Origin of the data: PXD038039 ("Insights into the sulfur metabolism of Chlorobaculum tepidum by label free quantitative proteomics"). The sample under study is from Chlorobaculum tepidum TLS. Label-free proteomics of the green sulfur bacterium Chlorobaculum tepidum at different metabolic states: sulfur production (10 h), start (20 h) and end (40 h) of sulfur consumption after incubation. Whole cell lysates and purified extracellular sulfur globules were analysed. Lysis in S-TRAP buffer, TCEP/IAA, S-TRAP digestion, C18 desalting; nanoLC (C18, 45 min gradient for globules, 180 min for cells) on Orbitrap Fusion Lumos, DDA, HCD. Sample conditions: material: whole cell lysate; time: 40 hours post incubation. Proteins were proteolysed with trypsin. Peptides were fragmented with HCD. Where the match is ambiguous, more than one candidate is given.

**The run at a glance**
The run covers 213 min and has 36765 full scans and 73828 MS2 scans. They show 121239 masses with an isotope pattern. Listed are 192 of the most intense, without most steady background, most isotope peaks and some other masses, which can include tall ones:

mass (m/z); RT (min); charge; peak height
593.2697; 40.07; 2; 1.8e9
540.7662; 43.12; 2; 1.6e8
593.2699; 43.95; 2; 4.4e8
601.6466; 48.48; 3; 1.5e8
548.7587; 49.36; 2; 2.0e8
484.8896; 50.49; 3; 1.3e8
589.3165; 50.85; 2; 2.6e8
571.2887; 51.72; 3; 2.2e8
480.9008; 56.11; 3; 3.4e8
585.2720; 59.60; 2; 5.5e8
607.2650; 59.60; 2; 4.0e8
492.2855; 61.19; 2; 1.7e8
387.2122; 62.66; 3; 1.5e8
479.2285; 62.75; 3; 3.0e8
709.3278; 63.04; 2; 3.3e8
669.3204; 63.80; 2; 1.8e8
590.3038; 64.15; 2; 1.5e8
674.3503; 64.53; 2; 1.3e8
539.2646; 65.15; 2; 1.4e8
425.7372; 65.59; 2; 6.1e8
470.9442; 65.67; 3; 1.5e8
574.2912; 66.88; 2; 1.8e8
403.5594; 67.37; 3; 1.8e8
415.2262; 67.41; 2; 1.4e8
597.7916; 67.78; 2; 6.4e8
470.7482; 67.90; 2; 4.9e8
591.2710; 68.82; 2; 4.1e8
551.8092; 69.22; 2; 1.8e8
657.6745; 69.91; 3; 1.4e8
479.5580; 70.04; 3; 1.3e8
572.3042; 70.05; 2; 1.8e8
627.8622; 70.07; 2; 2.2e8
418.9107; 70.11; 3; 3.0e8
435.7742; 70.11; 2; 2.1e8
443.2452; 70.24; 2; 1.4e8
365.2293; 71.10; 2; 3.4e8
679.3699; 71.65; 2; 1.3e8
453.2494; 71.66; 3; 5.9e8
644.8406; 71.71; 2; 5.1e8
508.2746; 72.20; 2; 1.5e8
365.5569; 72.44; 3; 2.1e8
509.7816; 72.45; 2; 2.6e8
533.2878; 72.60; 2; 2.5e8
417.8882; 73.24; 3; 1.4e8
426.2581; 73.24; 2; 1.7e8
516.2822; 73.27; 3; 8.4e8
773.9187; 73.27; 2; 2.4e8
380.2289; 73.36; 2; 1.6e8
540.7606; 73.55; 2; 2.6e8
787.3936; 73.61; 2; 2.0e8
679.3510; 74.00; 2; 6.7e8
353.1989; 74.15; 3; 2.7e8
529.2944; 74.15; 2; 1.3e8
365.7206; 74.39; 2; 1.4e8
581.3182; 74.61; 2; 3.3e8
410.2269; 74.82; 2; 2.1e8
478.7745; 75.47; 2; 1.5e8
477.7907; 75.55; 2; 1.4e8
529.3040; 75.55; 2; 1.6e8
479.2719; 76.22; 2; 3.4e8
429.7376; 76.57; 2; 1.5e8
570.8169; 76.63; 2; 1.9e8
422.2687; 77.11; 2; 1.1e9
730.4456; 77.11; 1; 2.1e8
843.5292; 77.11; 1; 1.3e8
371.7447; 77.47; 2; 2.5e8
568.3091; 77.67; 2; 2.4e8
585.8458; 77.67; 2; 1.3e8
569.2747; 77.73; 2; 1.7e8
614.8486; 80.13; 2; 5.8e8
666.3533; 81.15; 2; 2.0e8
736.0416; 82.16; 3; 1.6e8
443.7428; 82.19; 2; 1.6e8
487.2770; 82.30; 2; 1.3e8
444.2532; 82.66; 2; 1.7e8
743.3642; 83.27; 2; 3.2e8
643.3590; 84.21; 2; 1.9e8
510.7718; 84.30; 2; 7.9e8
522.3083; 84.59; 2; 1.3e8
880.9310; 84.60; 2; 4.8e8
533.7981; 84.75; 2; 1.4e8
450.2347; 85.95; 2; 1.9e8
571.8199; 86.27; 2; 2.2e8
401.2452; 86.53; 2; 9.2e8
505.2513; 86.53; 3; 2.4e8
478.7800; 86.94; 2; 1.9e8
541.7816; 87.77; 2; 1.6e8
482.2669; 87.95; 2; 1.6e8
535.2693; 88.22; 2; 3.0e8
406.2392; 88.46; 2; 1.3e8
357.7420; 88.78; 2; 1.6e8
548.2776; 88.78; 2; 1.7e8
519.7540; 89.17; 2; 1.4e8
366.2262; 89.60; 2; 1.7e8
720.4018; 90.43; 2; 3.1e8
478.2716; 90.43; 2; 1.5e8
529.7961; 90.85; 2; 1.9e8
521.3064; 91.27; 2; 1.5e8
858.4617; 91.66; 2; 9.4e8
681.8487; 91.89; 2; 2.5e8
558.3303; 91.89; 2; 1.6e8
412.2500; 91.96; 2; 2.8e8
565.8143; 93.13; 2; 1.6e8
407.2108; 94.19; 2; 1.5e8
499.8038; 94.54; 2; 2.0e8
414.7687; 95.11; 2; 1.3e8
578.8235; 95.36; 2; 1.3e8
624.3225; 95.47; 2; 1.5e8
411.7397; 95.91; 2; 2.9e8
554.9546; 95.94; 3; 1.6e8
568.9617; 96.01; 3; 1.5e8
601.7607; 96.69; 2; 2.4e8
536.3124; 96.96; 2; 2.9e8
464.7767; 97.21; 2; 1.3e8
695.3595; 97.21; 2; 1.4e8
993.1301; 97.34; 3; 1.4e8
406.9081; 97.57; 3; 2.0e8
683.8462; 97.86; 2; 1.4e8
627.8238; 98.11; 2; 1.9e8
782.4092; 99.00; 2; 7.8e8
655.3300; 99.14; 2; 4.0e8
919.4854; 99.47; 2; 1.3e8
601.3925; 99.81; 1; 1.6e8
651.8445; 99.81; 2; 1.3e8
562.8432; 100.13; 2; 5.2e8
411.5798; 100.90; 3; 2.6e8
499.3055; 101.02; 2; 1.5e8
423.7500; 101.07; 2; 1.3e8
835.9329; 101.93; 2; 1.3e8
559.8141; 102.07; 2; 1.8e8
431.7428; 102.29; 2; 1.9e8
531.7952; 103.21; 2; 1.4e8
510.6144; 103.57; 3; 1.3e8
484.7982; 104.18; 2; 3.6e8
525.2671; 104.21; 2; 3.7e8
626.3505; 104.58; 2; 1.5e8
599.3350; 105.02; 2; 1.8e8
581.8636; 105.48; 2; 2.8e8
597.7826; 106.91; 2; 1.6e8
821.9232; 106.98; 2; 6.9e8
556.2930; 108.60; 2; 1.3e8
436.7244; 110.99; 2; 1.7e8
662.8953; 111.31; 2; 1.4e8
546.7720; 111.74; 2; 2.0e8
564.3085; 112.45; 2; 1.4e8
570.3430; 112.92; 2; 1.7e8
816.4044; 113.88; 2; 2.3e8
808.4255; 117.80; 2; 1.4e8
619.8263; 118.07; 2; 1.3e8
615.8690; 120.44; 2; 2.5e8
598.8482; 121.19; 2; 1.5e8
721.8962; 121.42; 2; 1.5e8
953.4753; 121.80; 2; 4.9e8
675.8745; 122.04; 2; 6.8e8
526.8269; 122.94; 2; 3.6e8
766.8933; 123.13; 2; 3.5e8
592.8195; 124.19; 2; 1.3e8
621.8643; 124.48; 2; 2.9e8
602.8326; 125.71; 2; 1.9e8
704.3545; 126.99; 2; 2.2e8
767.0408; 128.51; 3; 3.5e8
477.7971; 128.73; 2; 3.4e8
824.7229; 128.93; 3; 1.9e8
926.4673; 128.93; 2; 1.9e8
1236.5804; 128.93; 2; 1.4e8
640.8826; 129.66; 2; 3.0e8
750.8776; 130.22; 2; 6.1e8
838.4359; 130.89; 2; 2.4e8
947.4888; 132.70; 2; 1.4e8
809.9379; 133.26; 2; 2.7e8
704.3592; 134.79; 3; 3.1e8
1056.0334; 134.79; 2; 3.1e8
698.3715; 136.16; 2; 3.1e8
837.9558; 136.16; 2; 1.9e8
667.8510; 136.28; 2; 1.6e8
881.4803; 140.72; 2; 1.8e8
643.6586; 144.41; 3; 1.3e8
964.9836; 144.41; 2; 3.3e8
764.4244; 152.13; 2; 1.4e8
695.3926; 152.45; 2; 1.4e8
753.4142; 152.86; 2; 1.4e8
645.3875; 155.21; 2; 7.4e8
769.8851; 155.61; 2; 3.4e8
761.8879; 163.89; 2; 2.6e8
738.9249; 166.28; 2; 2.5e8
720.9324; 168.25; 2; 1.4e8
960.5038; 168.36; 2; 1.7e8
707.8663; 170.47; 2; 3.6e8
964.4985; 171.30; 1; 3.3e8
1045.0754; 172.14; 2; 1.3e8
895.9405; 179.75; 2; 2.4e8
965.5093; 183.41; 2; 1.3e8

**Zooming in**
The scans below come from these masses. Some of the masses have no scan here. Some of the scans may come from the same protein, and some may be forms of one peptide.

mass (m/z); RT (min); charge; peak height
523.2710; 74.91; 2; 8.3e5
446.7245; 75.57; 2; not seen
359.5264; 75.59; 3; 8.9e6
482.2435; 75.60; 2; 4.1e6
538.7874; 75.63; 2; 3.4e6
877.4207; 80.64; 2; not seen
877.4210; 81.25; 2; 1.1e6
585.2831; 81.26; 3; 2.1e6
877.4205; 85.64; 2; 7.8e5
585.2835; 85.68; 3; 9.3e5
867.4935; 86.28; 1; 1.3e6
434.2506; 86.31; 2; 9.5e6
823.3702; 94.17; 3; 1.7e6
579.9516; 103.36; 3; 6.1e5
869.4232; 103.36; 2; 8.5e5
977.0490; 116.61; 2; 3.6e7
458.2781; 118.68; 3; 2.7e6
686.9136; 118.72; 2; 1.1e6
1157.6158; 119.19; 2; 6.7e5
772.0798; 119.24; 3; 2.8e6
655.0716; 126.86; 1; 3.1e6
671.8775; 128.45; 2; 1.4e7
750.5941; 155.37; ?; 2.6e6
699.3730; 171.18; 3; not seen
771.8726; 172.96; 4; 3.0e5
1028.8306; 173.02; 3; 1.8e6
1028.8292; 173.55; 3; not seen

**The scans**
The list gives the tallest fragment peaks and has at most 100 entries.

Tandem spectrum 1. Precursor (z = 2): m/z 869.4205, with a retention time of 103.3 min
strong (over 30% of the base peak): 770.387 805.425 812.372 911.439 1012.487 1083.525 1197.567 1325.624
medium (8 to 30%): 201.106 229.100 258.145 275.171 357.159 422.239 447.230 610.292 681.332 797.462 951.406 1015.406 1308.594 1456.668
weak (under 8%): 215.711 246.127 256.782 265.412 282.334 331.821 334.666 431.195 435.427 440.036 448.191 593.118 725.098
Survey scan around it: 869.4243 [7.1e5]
Candidates, best first:
1. LAPMQNATVMAYNASR: 0.99
Protein: SbsA Ig-like domain-containing protein (CT2013, Q8KAY5)
What each peak is: 1012.487 y9; 1197.567 y11; 812.372 y7; 1325.624 y12; 1083.525 y10; 911.439 y8; 357.159 internal PMQ; 229.100 internal PM; 681.332 y6; 201.106 internal PM-CO; 447.230 y4; 610.292 y5; 1308.594 y12-NH3; 1456.668 y13

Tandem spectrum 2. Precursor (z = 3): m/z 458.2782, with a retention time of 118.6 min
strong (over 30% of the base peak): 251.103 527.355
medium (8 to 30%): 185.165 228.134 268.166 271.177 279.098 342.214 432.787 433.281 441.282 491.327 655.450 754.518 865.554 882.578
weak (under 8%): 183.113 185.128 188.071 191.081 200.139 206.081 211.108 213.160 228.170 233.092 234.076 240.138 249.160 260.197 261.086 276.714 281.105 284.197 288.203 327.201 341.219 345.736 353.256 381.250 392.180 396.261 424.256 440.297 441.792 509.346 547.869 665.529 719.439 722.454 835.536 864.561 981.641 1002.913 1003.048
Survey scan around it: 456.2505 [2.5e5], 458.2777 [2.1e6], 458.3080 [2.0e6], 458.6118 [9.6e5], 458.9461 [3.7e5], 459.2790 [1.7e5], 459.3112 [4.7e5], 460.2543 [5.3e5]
Candidates, best first:
1. DYLVQVKPGILK: 0.99
Protein: SbsA Ig-like domain-containing protein (CT2013, Q8KAY5)
What each peak is: 251.103 a2; 527.355 y5; 185.165 internal LV-CO; 754.518 y7; 433.281 y8-NH3(2+); 491.327 y9(2+); 655.450 y6; 279.098 b2; 228.134 internal VQ; 865.554 y8-NH3; 882.578 y8; 268.166 internal PGI; 341.219 internal LVQ; 213.160 internal LV; 547.869 y10(2+); 260.197 y2; 381.250 internal PGIL; 396.261 internal KPGI; 441.792 y8(2+); 284.197 internal GIL; 261.086 b2-H2O; 200.139 internal VQ-CO; 228.170 internal VK; 327.201 internal VQV; 981.641 y9; 392.180 b3

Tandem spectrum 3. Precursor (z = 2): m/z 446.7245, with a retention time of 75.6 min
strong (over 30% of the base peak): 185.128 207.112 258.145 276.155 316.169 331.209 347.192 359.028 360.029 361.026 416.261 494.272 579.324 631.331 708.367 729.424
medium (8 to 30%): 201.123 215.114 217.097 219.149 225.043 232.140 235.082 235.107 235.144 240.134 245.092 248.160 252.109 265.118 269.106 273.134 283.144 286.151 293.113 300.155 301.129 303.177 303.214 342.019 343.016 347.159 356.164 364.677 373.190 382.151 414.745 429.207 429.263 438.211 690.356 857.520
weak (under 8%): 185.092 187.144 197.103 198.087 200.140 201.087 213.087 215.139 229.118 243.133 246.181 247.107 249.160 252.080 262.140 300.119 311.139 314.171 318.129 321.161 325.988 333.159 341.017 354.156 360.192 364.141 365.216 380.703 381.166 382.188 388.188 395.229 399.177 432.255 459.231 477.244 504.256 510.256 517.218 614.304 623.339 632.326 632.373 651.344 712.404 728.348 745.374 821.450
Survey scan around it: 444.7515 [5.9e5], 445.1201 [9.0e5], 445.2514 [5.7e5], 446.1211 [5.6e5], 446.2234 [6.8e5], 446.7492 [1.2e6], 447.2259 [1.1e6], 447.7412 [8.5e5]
Candidates, best first:
1. FNHYVGR: 0.98
Protein: SbsA Ig-like domain-containing protein (CT2013, Q8KAY5)
What each peak is: 494.272 y4; 316.169 y5(2+); 331.209 y3; 631.331 y5; 232.140 y2; 382.151 b3-NH3; 438.211 precursor-NH3(2+); 215.114 y2-NH3; 364.677 y6-NH3(2+); 245.092 b2-NH3; 373.190 y6(2+); 399.177 b3; 745.374 y6; 614.304 y5-NH3; 477.244 y4-NH3; 728.348 y6-NH3; 381.166 b3-H2O

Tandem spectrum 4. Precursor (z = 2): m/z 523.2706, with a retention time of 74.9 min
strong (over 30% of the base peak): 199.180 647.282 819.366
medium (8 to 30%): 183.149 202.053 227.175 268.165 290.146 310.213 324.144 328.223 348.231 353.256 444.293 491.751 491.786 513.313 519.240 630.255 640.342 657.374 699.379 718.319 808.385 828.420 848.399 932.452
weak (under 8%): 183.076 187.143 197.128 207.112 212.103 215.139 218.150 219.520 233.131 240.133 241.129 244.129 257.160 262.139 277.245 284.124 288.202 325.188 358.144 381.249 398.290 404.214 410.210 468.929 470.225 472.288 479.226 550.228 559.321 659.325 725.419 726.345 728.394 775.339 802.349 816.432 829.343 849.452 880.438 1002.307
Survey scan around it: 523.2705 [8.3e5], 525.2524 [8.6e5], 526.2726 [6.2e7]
Candidates, best first:
1. ILTAPMEDR: 0.99
Protein: SbsA Ig-like domain-containing protein (CT2013, Q8KAY5)
What each peak is: 819.366 y7; 647.282 y5; 199.180 a2; 227.175 b2; 324.144 y5(2+); 718.319 y6; 290.146 y2; 630.255 y5-NH3; 328.223 b3; 932.452 y8; 310.213 b3-H2O; 197.128 internal LT-H2O; 381.249 b4-H2O; 550.228 y4; 215.139 internal LT; 358.144 internal PME; 187.143 internal LT-CO

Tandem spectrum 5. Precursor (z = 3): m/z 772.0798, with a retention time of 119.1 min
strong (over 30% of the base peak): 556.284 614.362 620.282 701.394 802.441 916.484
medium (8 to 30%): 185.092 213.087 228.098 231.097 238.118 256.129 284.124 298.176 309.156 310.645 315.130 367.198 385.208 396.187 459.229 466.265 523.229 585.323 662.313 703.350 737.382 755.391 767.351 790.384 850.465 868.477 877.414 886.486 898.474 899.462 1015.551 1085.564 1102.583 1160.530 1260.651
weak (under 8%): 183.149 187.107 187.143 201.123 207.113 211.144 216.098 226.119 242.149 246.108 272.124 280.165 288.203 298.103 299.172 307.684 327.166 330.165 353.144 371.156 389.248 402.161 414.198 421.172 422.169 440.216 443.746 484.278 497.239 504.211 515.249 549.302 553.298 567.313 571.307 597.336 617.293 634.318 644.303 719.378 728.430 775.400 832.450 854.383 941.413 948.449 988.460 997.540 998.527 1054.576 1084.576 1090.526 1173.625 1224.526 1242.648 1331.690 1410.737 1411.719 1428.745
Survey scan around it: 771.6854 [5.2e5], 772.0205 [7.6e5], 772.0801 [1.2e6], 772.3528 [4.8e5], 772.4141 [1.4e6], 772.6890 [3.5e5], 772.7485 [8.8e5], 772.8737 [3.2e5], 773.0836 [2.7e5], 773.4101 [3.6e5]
Candidates, best first:
1. SPLSVTSTLPASASVNTSPQTIR: 0.99
Protein: SbsA Ig-like domain-containing protein (CT2013, Q8KAY5)
What each peak is: 916.484 y8; 614.362 y5; 701.394 y6; 802.441 y7; 868.477 b9-H2O; 238.118 internal PAS-H2O; 1102.583 y10; 899.462 y8-NH3; 1015.551 y9; 898.474 y8-H2O; 886.486 b9; 256.129 internal PAS; 185.092 b2; 298.176 b3; 755.391 b8-H2O; 466.265 b5-H2O; 309.156 internal PQT-H2O; 367.198 b4-H2O; 1260.651 y12; 385.208 b4; 585.323 b6; 1085.564 y10-NH3; 228.098 internal SAS-H2O; 327.166 internal PQT; 280.165 b3-H2O; 1411.719 y14-NH3; 187.107 internal SV; 226.119 internal PQ; 998.527 y9-NH3; 597.336 y5-NH3; 1428.745 y14; 414.198 internal TSPQ; 216.098 internal NT; 1173.625 y11; 1410.737 y14-H2O; 211.144 internal PL; 1242.648 y12-H2O; 484.278 b5; 389.248 y3; 299.172 y5-NH3(2+); 997.540 y9-H2O; 307.684 y5(2+); 288.203 y2; 201.123 internal LS; 1331.690 y13; 1054.576 b11; 1084.576 y10-H2O; 183.149 internal PL-CO; 246.108 internal SAS; 567.313 b6-H2O
Likely also present: FSGEQLIQGEPDASSFPSGGM[+15.9949]R, charge 3, m/z 771.69; its peaks: 421.172 b4; 523.229 y5; 620.282 y6; 662.313 b6; 767.351 y7; 775.400 b7; 854.383 y8; 941.413 y9; 1224.526 y12

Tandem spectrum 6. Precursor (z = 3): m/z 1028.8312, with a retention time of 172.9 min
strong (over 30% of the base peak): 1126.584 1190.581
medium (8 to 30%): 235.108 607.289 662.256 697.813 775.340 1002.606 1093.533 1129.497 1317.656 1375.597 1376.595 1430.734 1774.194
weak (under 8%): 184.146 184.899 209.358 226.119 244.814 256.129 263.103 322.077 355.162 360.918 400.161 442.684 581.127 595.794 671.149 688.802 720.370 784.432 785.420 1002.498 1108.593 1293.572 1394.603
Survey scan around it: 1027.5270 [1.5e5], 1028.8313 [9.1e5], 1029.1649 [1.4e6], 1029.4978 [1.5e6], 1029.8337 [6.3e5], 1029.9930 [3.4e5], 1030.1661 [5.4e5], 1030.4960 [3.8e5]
Candidates, best first:
1. FDFHDLPAGEYTIAGFIPSASGAISPM[+15.9949]TR: 0.90
Protein: SbsA Ig-like domain-containing protein (CT2013, Q8KAY5)
What each peak is: 1126.584 y12-CH4SO; 1190.581 y12; 775.340 b6; 1129.497 b10; 662.256 b5; 1376.595 b12-H2O iso1; 235.108 a2; 1375.597 b12-H2O; 607.289 y5; 1093.533 y11; 355.162 internal PAGE; 263.103 b2; 595.794 y12(2+); 784.432 y8-CH4SO; 256.129 internal PSA; 720.370 y6; 400.161 internal DFH; 226.119 internal PAG

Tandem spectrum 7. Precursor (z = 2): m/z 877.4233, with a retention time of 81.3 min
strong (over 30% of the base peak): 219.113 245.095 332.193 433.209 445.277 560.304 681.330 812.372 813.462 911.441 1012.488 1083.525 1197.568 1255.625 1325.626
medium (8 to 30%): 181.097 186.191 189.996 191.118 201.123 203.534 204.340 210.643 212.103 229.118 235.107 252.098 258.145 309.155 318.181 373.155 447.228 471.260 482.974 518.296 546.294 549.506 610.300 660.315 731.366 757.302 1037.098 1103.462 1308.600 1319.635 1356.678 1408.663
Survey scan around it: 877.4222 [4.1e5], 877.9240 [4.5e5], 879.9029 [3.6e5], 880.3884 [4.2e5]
Compared with scan 1, this peptide measures about 16.01 Da heavier. The peaks in common include scan 1's y5, y6, y7, y8, y9, y10, y11 and y12.
Candidates, best first:
1. LAPM[+15.9949]QNATVMAYNASR: 0.99
Protein: SbsA Ig-like domain-containing protein (CT2013, Q8KAY5)
What each peak is: 1012.488 y9; 1197.568 y11; 812.372 y7; 1325.626 y12; 1083.525 y10; 911.441 y8; 681.330 y6; 1308.600 y12-NH3; 1408.663 y13-CH4SO; 447.228 y4; 610.300 y5; 373.155 internal PM[+15.9949]Q

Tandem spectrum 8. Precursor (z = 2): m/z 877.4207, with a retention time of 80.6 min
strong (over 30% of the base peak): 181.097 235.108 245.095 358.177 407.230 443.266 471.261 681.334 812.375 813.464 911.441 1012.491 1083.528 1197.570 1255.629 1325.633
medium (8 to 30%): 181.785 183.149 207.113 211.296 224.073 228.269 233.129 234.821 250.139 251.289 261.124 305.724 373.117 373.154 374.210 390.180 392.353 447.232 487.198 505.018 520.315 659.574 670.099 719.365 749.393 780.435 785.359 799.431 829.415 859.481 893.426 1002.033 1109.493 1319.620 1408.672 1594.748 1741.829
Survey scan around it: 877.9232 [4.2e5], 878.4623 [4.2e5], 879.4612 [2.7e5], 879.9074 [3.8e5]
The same precursor as scan 7. The peaks in common include scan 7's y4, y6, y7, y8, y9, y10, y11 and y12.
Candidates, best first:
1. LAPM[+15.9949]QNATVMAYNASR: 0.99
Protein: SbsA Ig-like domain-containing protein (CT2013, Q8KAY5)
What each peak is: 812.375 y7; 1012.491 y9; 1197.570 y11; 1325.633 y12; 1083.528 y10; 911.441 y8; 681.334 y6; 373.154 internal PM[+15.9949]Q; 487.198 internal PM[+15.9949]QN; 1408.672 y13-CH4SO; 447.232 y4; 785.359 y14(2+); 893.426 y8-H2O

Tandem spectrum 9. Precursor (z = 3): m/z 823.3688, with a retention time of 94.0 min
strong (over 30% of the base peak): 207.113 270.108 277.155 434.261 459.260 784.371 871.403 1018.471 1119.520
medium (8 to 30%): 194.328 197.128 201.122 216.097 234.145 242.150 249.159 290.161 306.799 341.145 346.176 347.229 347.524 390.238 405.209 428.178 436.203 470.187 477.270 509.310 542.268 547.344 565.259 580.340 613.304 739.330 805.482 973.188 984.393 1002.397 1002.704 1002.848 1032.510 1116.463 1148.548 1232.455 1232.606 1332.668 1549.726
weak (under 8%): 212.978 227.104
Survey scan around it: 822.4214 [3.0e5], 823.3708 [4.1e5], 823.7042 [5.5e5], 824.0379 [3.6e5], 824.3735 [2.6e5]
Candidates, best first:
1. FSPGDAESQTSELTFSGNAHTER: 0.90
Protein: SbsA Ig-like domain-containing protein (CT2013, Q8KAY5)
What each peak is: 871.403 y8; 1018.471 y9; 1119.520 y10; 784.371 y7; 270.108 internal PGD; 207.113 a2; 1232.606 y11; 470.187 internal PGDAE; 341.145 internal PGDA; 542.268 y4; 1549.726 y14; 405.209 y3; 613.304 y5; 216.097 internal SQ; 436.203 y8(2+)

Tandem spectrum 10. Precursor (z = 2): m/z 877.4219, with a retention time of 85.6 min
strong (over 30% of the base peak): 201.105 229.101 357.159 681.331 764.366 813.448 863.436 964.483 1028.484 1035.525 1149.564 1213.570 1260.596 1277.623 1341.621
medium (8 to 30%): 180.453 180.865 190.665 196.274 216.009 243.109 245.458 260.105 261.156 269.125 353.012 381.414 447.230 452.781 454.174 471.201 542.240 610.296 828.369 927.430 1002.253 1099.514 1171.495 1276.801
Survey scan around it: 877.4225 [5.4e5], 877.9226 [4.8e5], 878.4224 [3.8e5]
The same precursor as scan 7, but 4 min later. A modification may sit on another residue here, which would move the fragments between the two sites. Recurring here: that scan's y4, y5 and y6.
Candidates, best first:
1. LAPMQNATVM[+15.9949]AYNASR: 0.99
Protein: SbsA Ig-like domain-containing protein (CT2013, Q8KAY5)
What each peak is: 1149.564 y11-CH4SO; 964.483 y9-CH4SO; 357.159 internal PMQ; 1035.525 y10-CH4SO; 764.366 y7-CH4SO; 1277.623 y12-CH4SO; 681.331 y6; 1213.570 y11; 1028.484 y9; 1341.621 y12; 863.436 y8-CH4SO; 471.201 internal PMQN; 828.369 y7; 1099.514 y10; 610.296 y5; 542.240 internal PMQNA; 927.430 y8; 447.230 y4

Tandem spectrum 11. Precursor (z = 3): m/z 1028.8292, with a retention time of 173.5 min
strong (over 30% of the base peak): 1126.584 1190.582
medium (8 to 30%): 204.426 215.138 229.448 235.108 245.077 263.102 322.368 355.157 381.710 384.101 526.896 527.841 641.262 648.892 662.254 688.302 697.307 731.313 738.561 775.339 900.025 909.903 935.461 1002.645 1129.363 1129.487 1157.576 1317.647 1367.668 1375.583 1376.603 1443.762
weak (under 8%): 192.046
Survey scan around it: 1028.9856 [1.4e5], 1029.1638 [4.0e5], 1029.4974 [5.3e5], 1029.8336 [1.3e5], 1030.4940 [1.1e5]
Same precursor as scan 6. Shared peaks include scan 6's b2, b5, b6, b10 and y12.
Candidates, best first:
1. FDFHDLPAGEYTIAGFIPSASGAISPM[+15.9949]TR: 0.90
Protein: SbsA Ig-like domain-containing protein (CT2013, Q8KAY5)
What each peak is: 1126.584 y12-CH4SO; 1190.582 y12; 775.339 b6; 1129.487 b10; 1375.583 b12-H2O; 662.254 b5; 935.461 y9; 697.307 b12(2+); 1443.762 y15-CH4SO; 688.302 b12-H2O(2+); 235.108 a2; 263.102 b2

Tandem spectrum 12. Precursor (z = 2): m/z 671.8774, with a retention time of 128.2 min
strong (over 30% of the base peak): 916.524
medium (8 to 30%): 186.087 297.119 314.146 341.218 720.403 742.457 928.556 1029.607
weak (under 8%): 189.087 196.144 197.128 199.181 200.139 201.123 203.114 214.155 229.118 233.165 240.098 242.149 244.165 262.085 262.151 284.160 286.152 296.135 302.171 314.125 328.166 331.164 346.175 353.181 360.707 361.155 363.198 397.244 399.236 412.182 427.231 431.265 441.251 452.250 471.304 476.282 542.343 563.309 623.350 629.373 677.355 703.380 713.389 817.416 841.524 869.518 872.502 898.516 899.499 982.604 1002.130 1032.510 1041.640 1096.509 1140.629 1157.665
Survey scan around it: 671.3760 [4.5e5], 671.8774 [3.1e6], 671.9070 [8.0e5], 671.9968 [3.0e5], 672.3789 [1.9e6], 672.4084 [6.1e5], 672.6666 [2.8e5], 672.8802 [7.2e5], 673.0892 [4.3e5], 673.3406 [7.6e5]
Candidates, best first:
1. GQQIPVPFTISR: 0.98
Protein: SbsA Ig-like domain-containing protein (CT2013, Q8KAY5)
What each peak is: 916.524 y8; 314.146 b3; 186.087 b2; 720.403 b7; 297.119 b3-NH3; 1029.607 y9; 284.160 internal TIS-H2O; 201.123 internal IS; 214.155 internal QI-CO; 1157.665 y10; 197.128 internal PV; 302.171 internal TIS; 427.231 b4; 703.380 b7-NH3; 242.149 internal QI; 399.236 a4; 899.499 y8-NH3; 441.251 internal PVPF; 262.151 y2; 476.282 y4; 898.516 y8-H2O; 346.175 internal PFT; 360.707 y6(2+); 286.152 a3; 328.166 internal PFT-H2O; 623.350 b6; 296.135 b3-H2O

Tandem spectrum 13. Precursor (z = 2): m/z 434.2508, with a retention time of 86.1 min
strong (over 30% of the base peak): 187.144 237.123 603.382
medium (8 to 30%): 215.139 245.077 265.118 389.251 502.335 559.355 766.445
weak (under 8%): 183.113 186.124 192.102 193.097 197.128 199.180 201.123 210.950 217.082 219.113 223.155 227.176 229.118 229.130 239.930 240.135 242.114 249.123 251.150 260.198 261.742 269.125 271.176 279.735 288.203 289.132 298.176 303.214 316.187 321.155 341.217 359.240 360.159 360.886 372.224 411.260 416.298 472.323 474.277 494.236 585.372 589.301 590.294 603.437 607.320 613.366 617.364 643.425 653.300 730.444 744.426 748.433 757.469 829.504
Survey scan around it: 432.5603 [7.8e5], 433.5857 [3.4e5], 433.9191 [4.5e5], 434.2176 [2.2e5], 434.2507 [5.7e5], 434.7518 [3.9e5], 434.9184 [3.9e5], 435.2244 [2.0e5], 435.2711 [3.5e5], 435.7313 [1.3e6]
Candidates, best first:
1. TYTLTLR: 0.99
Protein: SbsA Ig-like domain-containing protein (CT2013, Q8KAY5)
What each peak is: 237.123 a2; 603.382 y5; 187.144 internal TL-CO; 502.335 y4; 389.251 y3; 215.139 internal TL; 766.445 y6; 265.118 b2; 271.176 y2-NH3; 288.203 y2; 748.433 y6-H2O; 372.224 y3-NH3; 316.187 internal TLT; 585.372 y5-H2O; 197.128 internal TL-H2O; 298.176 internal TLT-H2O

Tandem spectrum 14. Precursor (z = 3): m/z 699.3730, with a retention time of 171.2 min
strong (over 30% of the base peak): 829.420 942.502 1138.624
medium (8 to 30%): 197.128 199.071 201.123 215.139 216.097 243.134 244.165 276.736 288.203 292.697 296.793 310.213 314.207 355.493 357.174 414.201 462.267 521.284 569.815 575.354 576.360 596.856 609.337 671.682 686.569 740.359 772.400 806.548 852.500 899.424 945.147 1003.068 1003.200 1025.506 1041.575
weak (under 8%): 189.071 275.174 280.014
Candidates, best first:
1. IENTATGASLPVLGYFSLSR: 0.90
Protein: SbsA Ig-like domain-containing protein (CT2013, Q8KAY5)
What each peak is: 829.420 y7; 1138.624 y10; 942.502 y8; 197.128 internal PV; 772.400 y6; 1041.575 y9; 462.267 y4; 243.134 b2; 609.337 y5; 215.139 a2; 521.284 y9(2+); 740.359 b8-H2O; 569.815 y10(2+); 216.097 internal NT; 201.123 internal SL; 310.213 internal LPV; 357.174 b3

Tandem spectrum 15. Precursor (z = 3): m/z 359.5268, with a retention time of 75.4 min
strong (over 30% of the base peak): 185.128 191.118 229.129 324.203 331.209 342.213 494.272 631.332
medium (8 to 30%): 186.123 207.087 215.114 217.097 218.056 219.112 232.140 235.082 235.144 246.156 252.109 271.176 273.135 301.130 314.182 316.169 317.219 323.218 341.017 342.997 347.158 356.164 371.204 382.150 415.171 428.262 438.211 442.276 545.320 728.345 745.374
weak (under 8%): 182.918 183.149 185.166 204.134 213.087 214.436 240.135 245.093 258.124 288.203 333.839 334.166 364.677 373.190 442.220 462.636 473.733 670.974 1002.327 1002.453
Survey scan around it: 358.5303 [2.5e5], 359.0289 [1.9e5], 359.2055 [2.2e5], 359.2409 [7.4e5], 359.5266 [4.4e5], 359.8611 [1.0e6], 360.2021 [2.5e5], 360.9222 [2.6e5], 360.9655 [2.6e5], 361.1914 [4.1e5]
Compared with scan 3, this peptide measures about 184.12 Da heavier. The peaks in common include scan 3's y2, y3, y4, y5, y5(2+), y6 and y6(2+).
Candidates, best first:
1. IAFNHYVGR: 0.99
Protein: SbsA Ig-like domain-containing protein (CT2013, Q8KAY5)
What each peak is: 494.272 y4; 185.128 b2; 331.209 y3; 631.332 y5; 745.374 y6; 316.169 y5(2+); 215.114 y2-NH3; 232.140 y2; 415.171 internal NHY; 728.345 b6-H2O; 438.211 y7-NH3(2+); 373.190 y6(2+); 473.733 y8-NH3(2+); 364.677 b6-H2O(2+)

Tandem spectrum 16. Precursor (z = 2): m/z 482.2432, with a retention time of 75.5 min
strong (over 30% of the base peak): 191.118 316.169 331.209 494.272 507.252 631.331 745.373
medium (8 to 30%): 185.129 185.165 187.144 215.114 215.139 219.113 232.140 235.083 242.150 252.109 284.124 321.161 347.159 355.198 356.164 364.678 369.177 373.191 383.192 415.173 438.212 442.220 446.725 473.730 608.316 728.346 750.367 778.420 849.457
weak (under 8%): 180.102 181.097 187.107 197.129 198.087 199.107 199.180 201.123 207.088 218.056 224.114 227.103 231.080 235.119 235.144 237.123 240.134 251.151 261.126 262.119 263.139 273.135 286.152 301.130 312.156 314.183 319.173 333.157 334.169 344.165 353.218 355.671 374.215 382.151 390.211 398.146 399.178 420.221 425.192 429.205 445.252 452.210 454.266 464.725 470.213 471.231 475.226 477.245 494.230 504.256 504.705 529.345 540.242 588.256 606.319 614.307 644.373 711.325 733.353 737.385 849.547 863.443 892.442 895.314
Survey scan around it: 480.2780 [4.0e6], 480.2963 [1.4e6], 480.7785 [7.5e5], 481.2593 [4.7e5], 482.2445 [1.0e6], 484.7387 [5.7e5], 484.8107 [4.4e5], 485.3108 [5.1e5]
Against scan 3, this peptide measures about 71.04 Da heavier. Recurring here: scan 3's y2, y3, y4, y5, y5(2+), y6 and y6(2+). Shifted by that mass: scan 3's b3 to 470.213 (b4 here).
Candidates, best first:
1. AFNHYVGR: 0.99
Protein: SbsA Ig-like domain-containing protein (CT2013, Q8KAY5)
What each peak is: 494.272 y4; 191.118 a2; 745.373 y6; 631.331 y5; 316.169 y5(2+); 331.209 y3; 373.191 y6(2+); 438.212 y7-NH3(2+); 473.730 precursor-NH3(2+); 232.140 y2; 364.678 y6-NH3(2+); 219.113 b2; 252.109 internal NH; 728.346 y6-NH3; 446.725 y7(2+); 442.220 a4; 215.114 y2-NH3; 415.173 internal NHY; 301.130 internal HY; 477.245 y4-NH3; 224.114 internal NH-CO; 262.119 internal FN; 235.144 internal YV-CO; 333.157 b3; 273.135 internal HY-CO; 470.213 b4; 892.442 y7; 263.139 internal YV; 314.183 y3-NH3; 614.307 y5-NH3; 399.178 internal FNH

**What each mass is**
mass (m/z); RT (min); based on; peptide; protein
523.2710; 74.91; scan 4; ILTAPMEDR; SbsA Ig-like domain-containing protein (Q8KAY5)
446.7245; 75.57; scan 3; FNHYVGR; SbsA Ig-like domain-containing protein (Q8KAY5)
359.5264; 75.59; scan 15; IAFNHYVGR; SbsA Ig-like domain-containing protein (Q8KAY5)
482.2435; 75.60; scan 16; AFNHYVGR; SbsA Ig-like domain-containing protein (Q8KAY5)
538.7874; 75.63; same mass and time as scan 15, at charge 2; IAFNHYVGR; SbsA Ig-like domain-containing protein (Q8KAY5)
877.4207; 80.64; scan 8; LAPM[+15.9949]QNATVMAYNASR; SbsA Ig-like domain-containing protein (Q8KAY5)
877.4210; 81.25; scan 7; LAPM[+15.9949]QNATVMAYNASR; SbsA Ig-like domain-containing protein (Q8KAY5)
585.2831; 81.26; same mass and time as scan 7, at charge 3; LAPM[+15.9949]QNATVMAYNASR; SbsA Ig-like domain-containing protein (Q8KAY5)
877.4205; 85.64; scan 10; LAPMQNATVM[+15.9949]AYNASR; SbsA Ig-like domain-containing protein (Q8KAY5)
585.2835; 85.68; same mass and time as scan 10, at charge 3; LAPMQNATVM[+15.9949]AYNASR; SbsA Ig-like domain-containing protein (Q8KAY5)
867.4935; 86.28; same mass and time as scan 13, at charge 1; TYTLTLR; SbsA Ig-like domain-containing protein (Q8KAY5)
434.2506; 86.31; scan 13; TYTLTLR; SbsA Ig-like domain-containing protein (Q8KAY5)
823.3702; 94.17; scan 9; FSPGDAESQTSELTFSGNAHTER; SbsA Ig-like domain-containing protein (Q8KAY5)
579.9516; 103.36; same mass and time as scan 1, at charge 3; LAPMQNATVMAYNASR; SbsA Ig-like domain-containing protein (Q8KAY5)
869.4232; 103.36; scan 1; LAPMQNATVMAYNASR; SbsA Ig-like domain-containing protein (Q8KAY5)
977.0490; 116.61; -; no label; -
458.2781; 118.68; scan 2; DYLVQVKPGILK; SbsA Ig-like domain-containing protein (Q8KAY5)
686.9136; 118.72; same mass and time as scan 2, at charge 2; DYLVQVKPGILK; SbsA Ig-like domain-containing protein (Q8KAY5)
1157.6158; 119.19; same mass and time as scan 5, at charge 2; SPLSVTSTLPASASVNTSPQTIR; SbsA Ig-like domain-containing protein (Q8KAY5)
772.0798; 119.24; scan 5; SPLSVTSTLPASASVNTSPQTIR; SbsA Ig-like domain-containing protein (Q8KAY5)
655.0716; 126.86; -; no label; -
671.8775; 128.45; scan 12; GQQIPVPFTISR; SbsA Ig-like domain-containing protein (Q8KAY5)
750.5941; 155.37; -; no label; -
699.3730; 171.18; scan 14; IENTATGASLPVLGYFSLSR; SbsA Ig-like domain-containing protein (Q8KAY5)
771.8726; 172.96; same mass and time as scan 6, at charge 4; FDFHDLPAGEYTIAGFIPSASGAISPM[+15.9949]TR; SbsA Ig-like domain-containing protein (Q8KAY5)
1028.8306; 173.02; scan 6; FDFHDLPAGEYTIAGFIPSASGAISPM[+15.9949]TR; SbsA Ig-like domain-containing protein (Q8KAY5)
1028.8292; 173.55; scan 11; FDFHDLPAGEYTIAGFIPSASGAISPM[+15.9949]TR; SbsA Ig-like domain-containing protein (Q8KAY5)

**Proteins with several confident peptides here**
- Scans 1, 2, 3, 4, 5, 6, 7, 8, 9, 10, 11, 12, 13, 14, 15 and 16: 12 peptides of SbsA Ig-like domain-containing protein (CT2013, Q8KAY5). These scans cover residues 36-67, 105-111, 151-166, 278-297, 306-314, 321-343, 398-409, 428-439 and 504-532 of its 584 residues.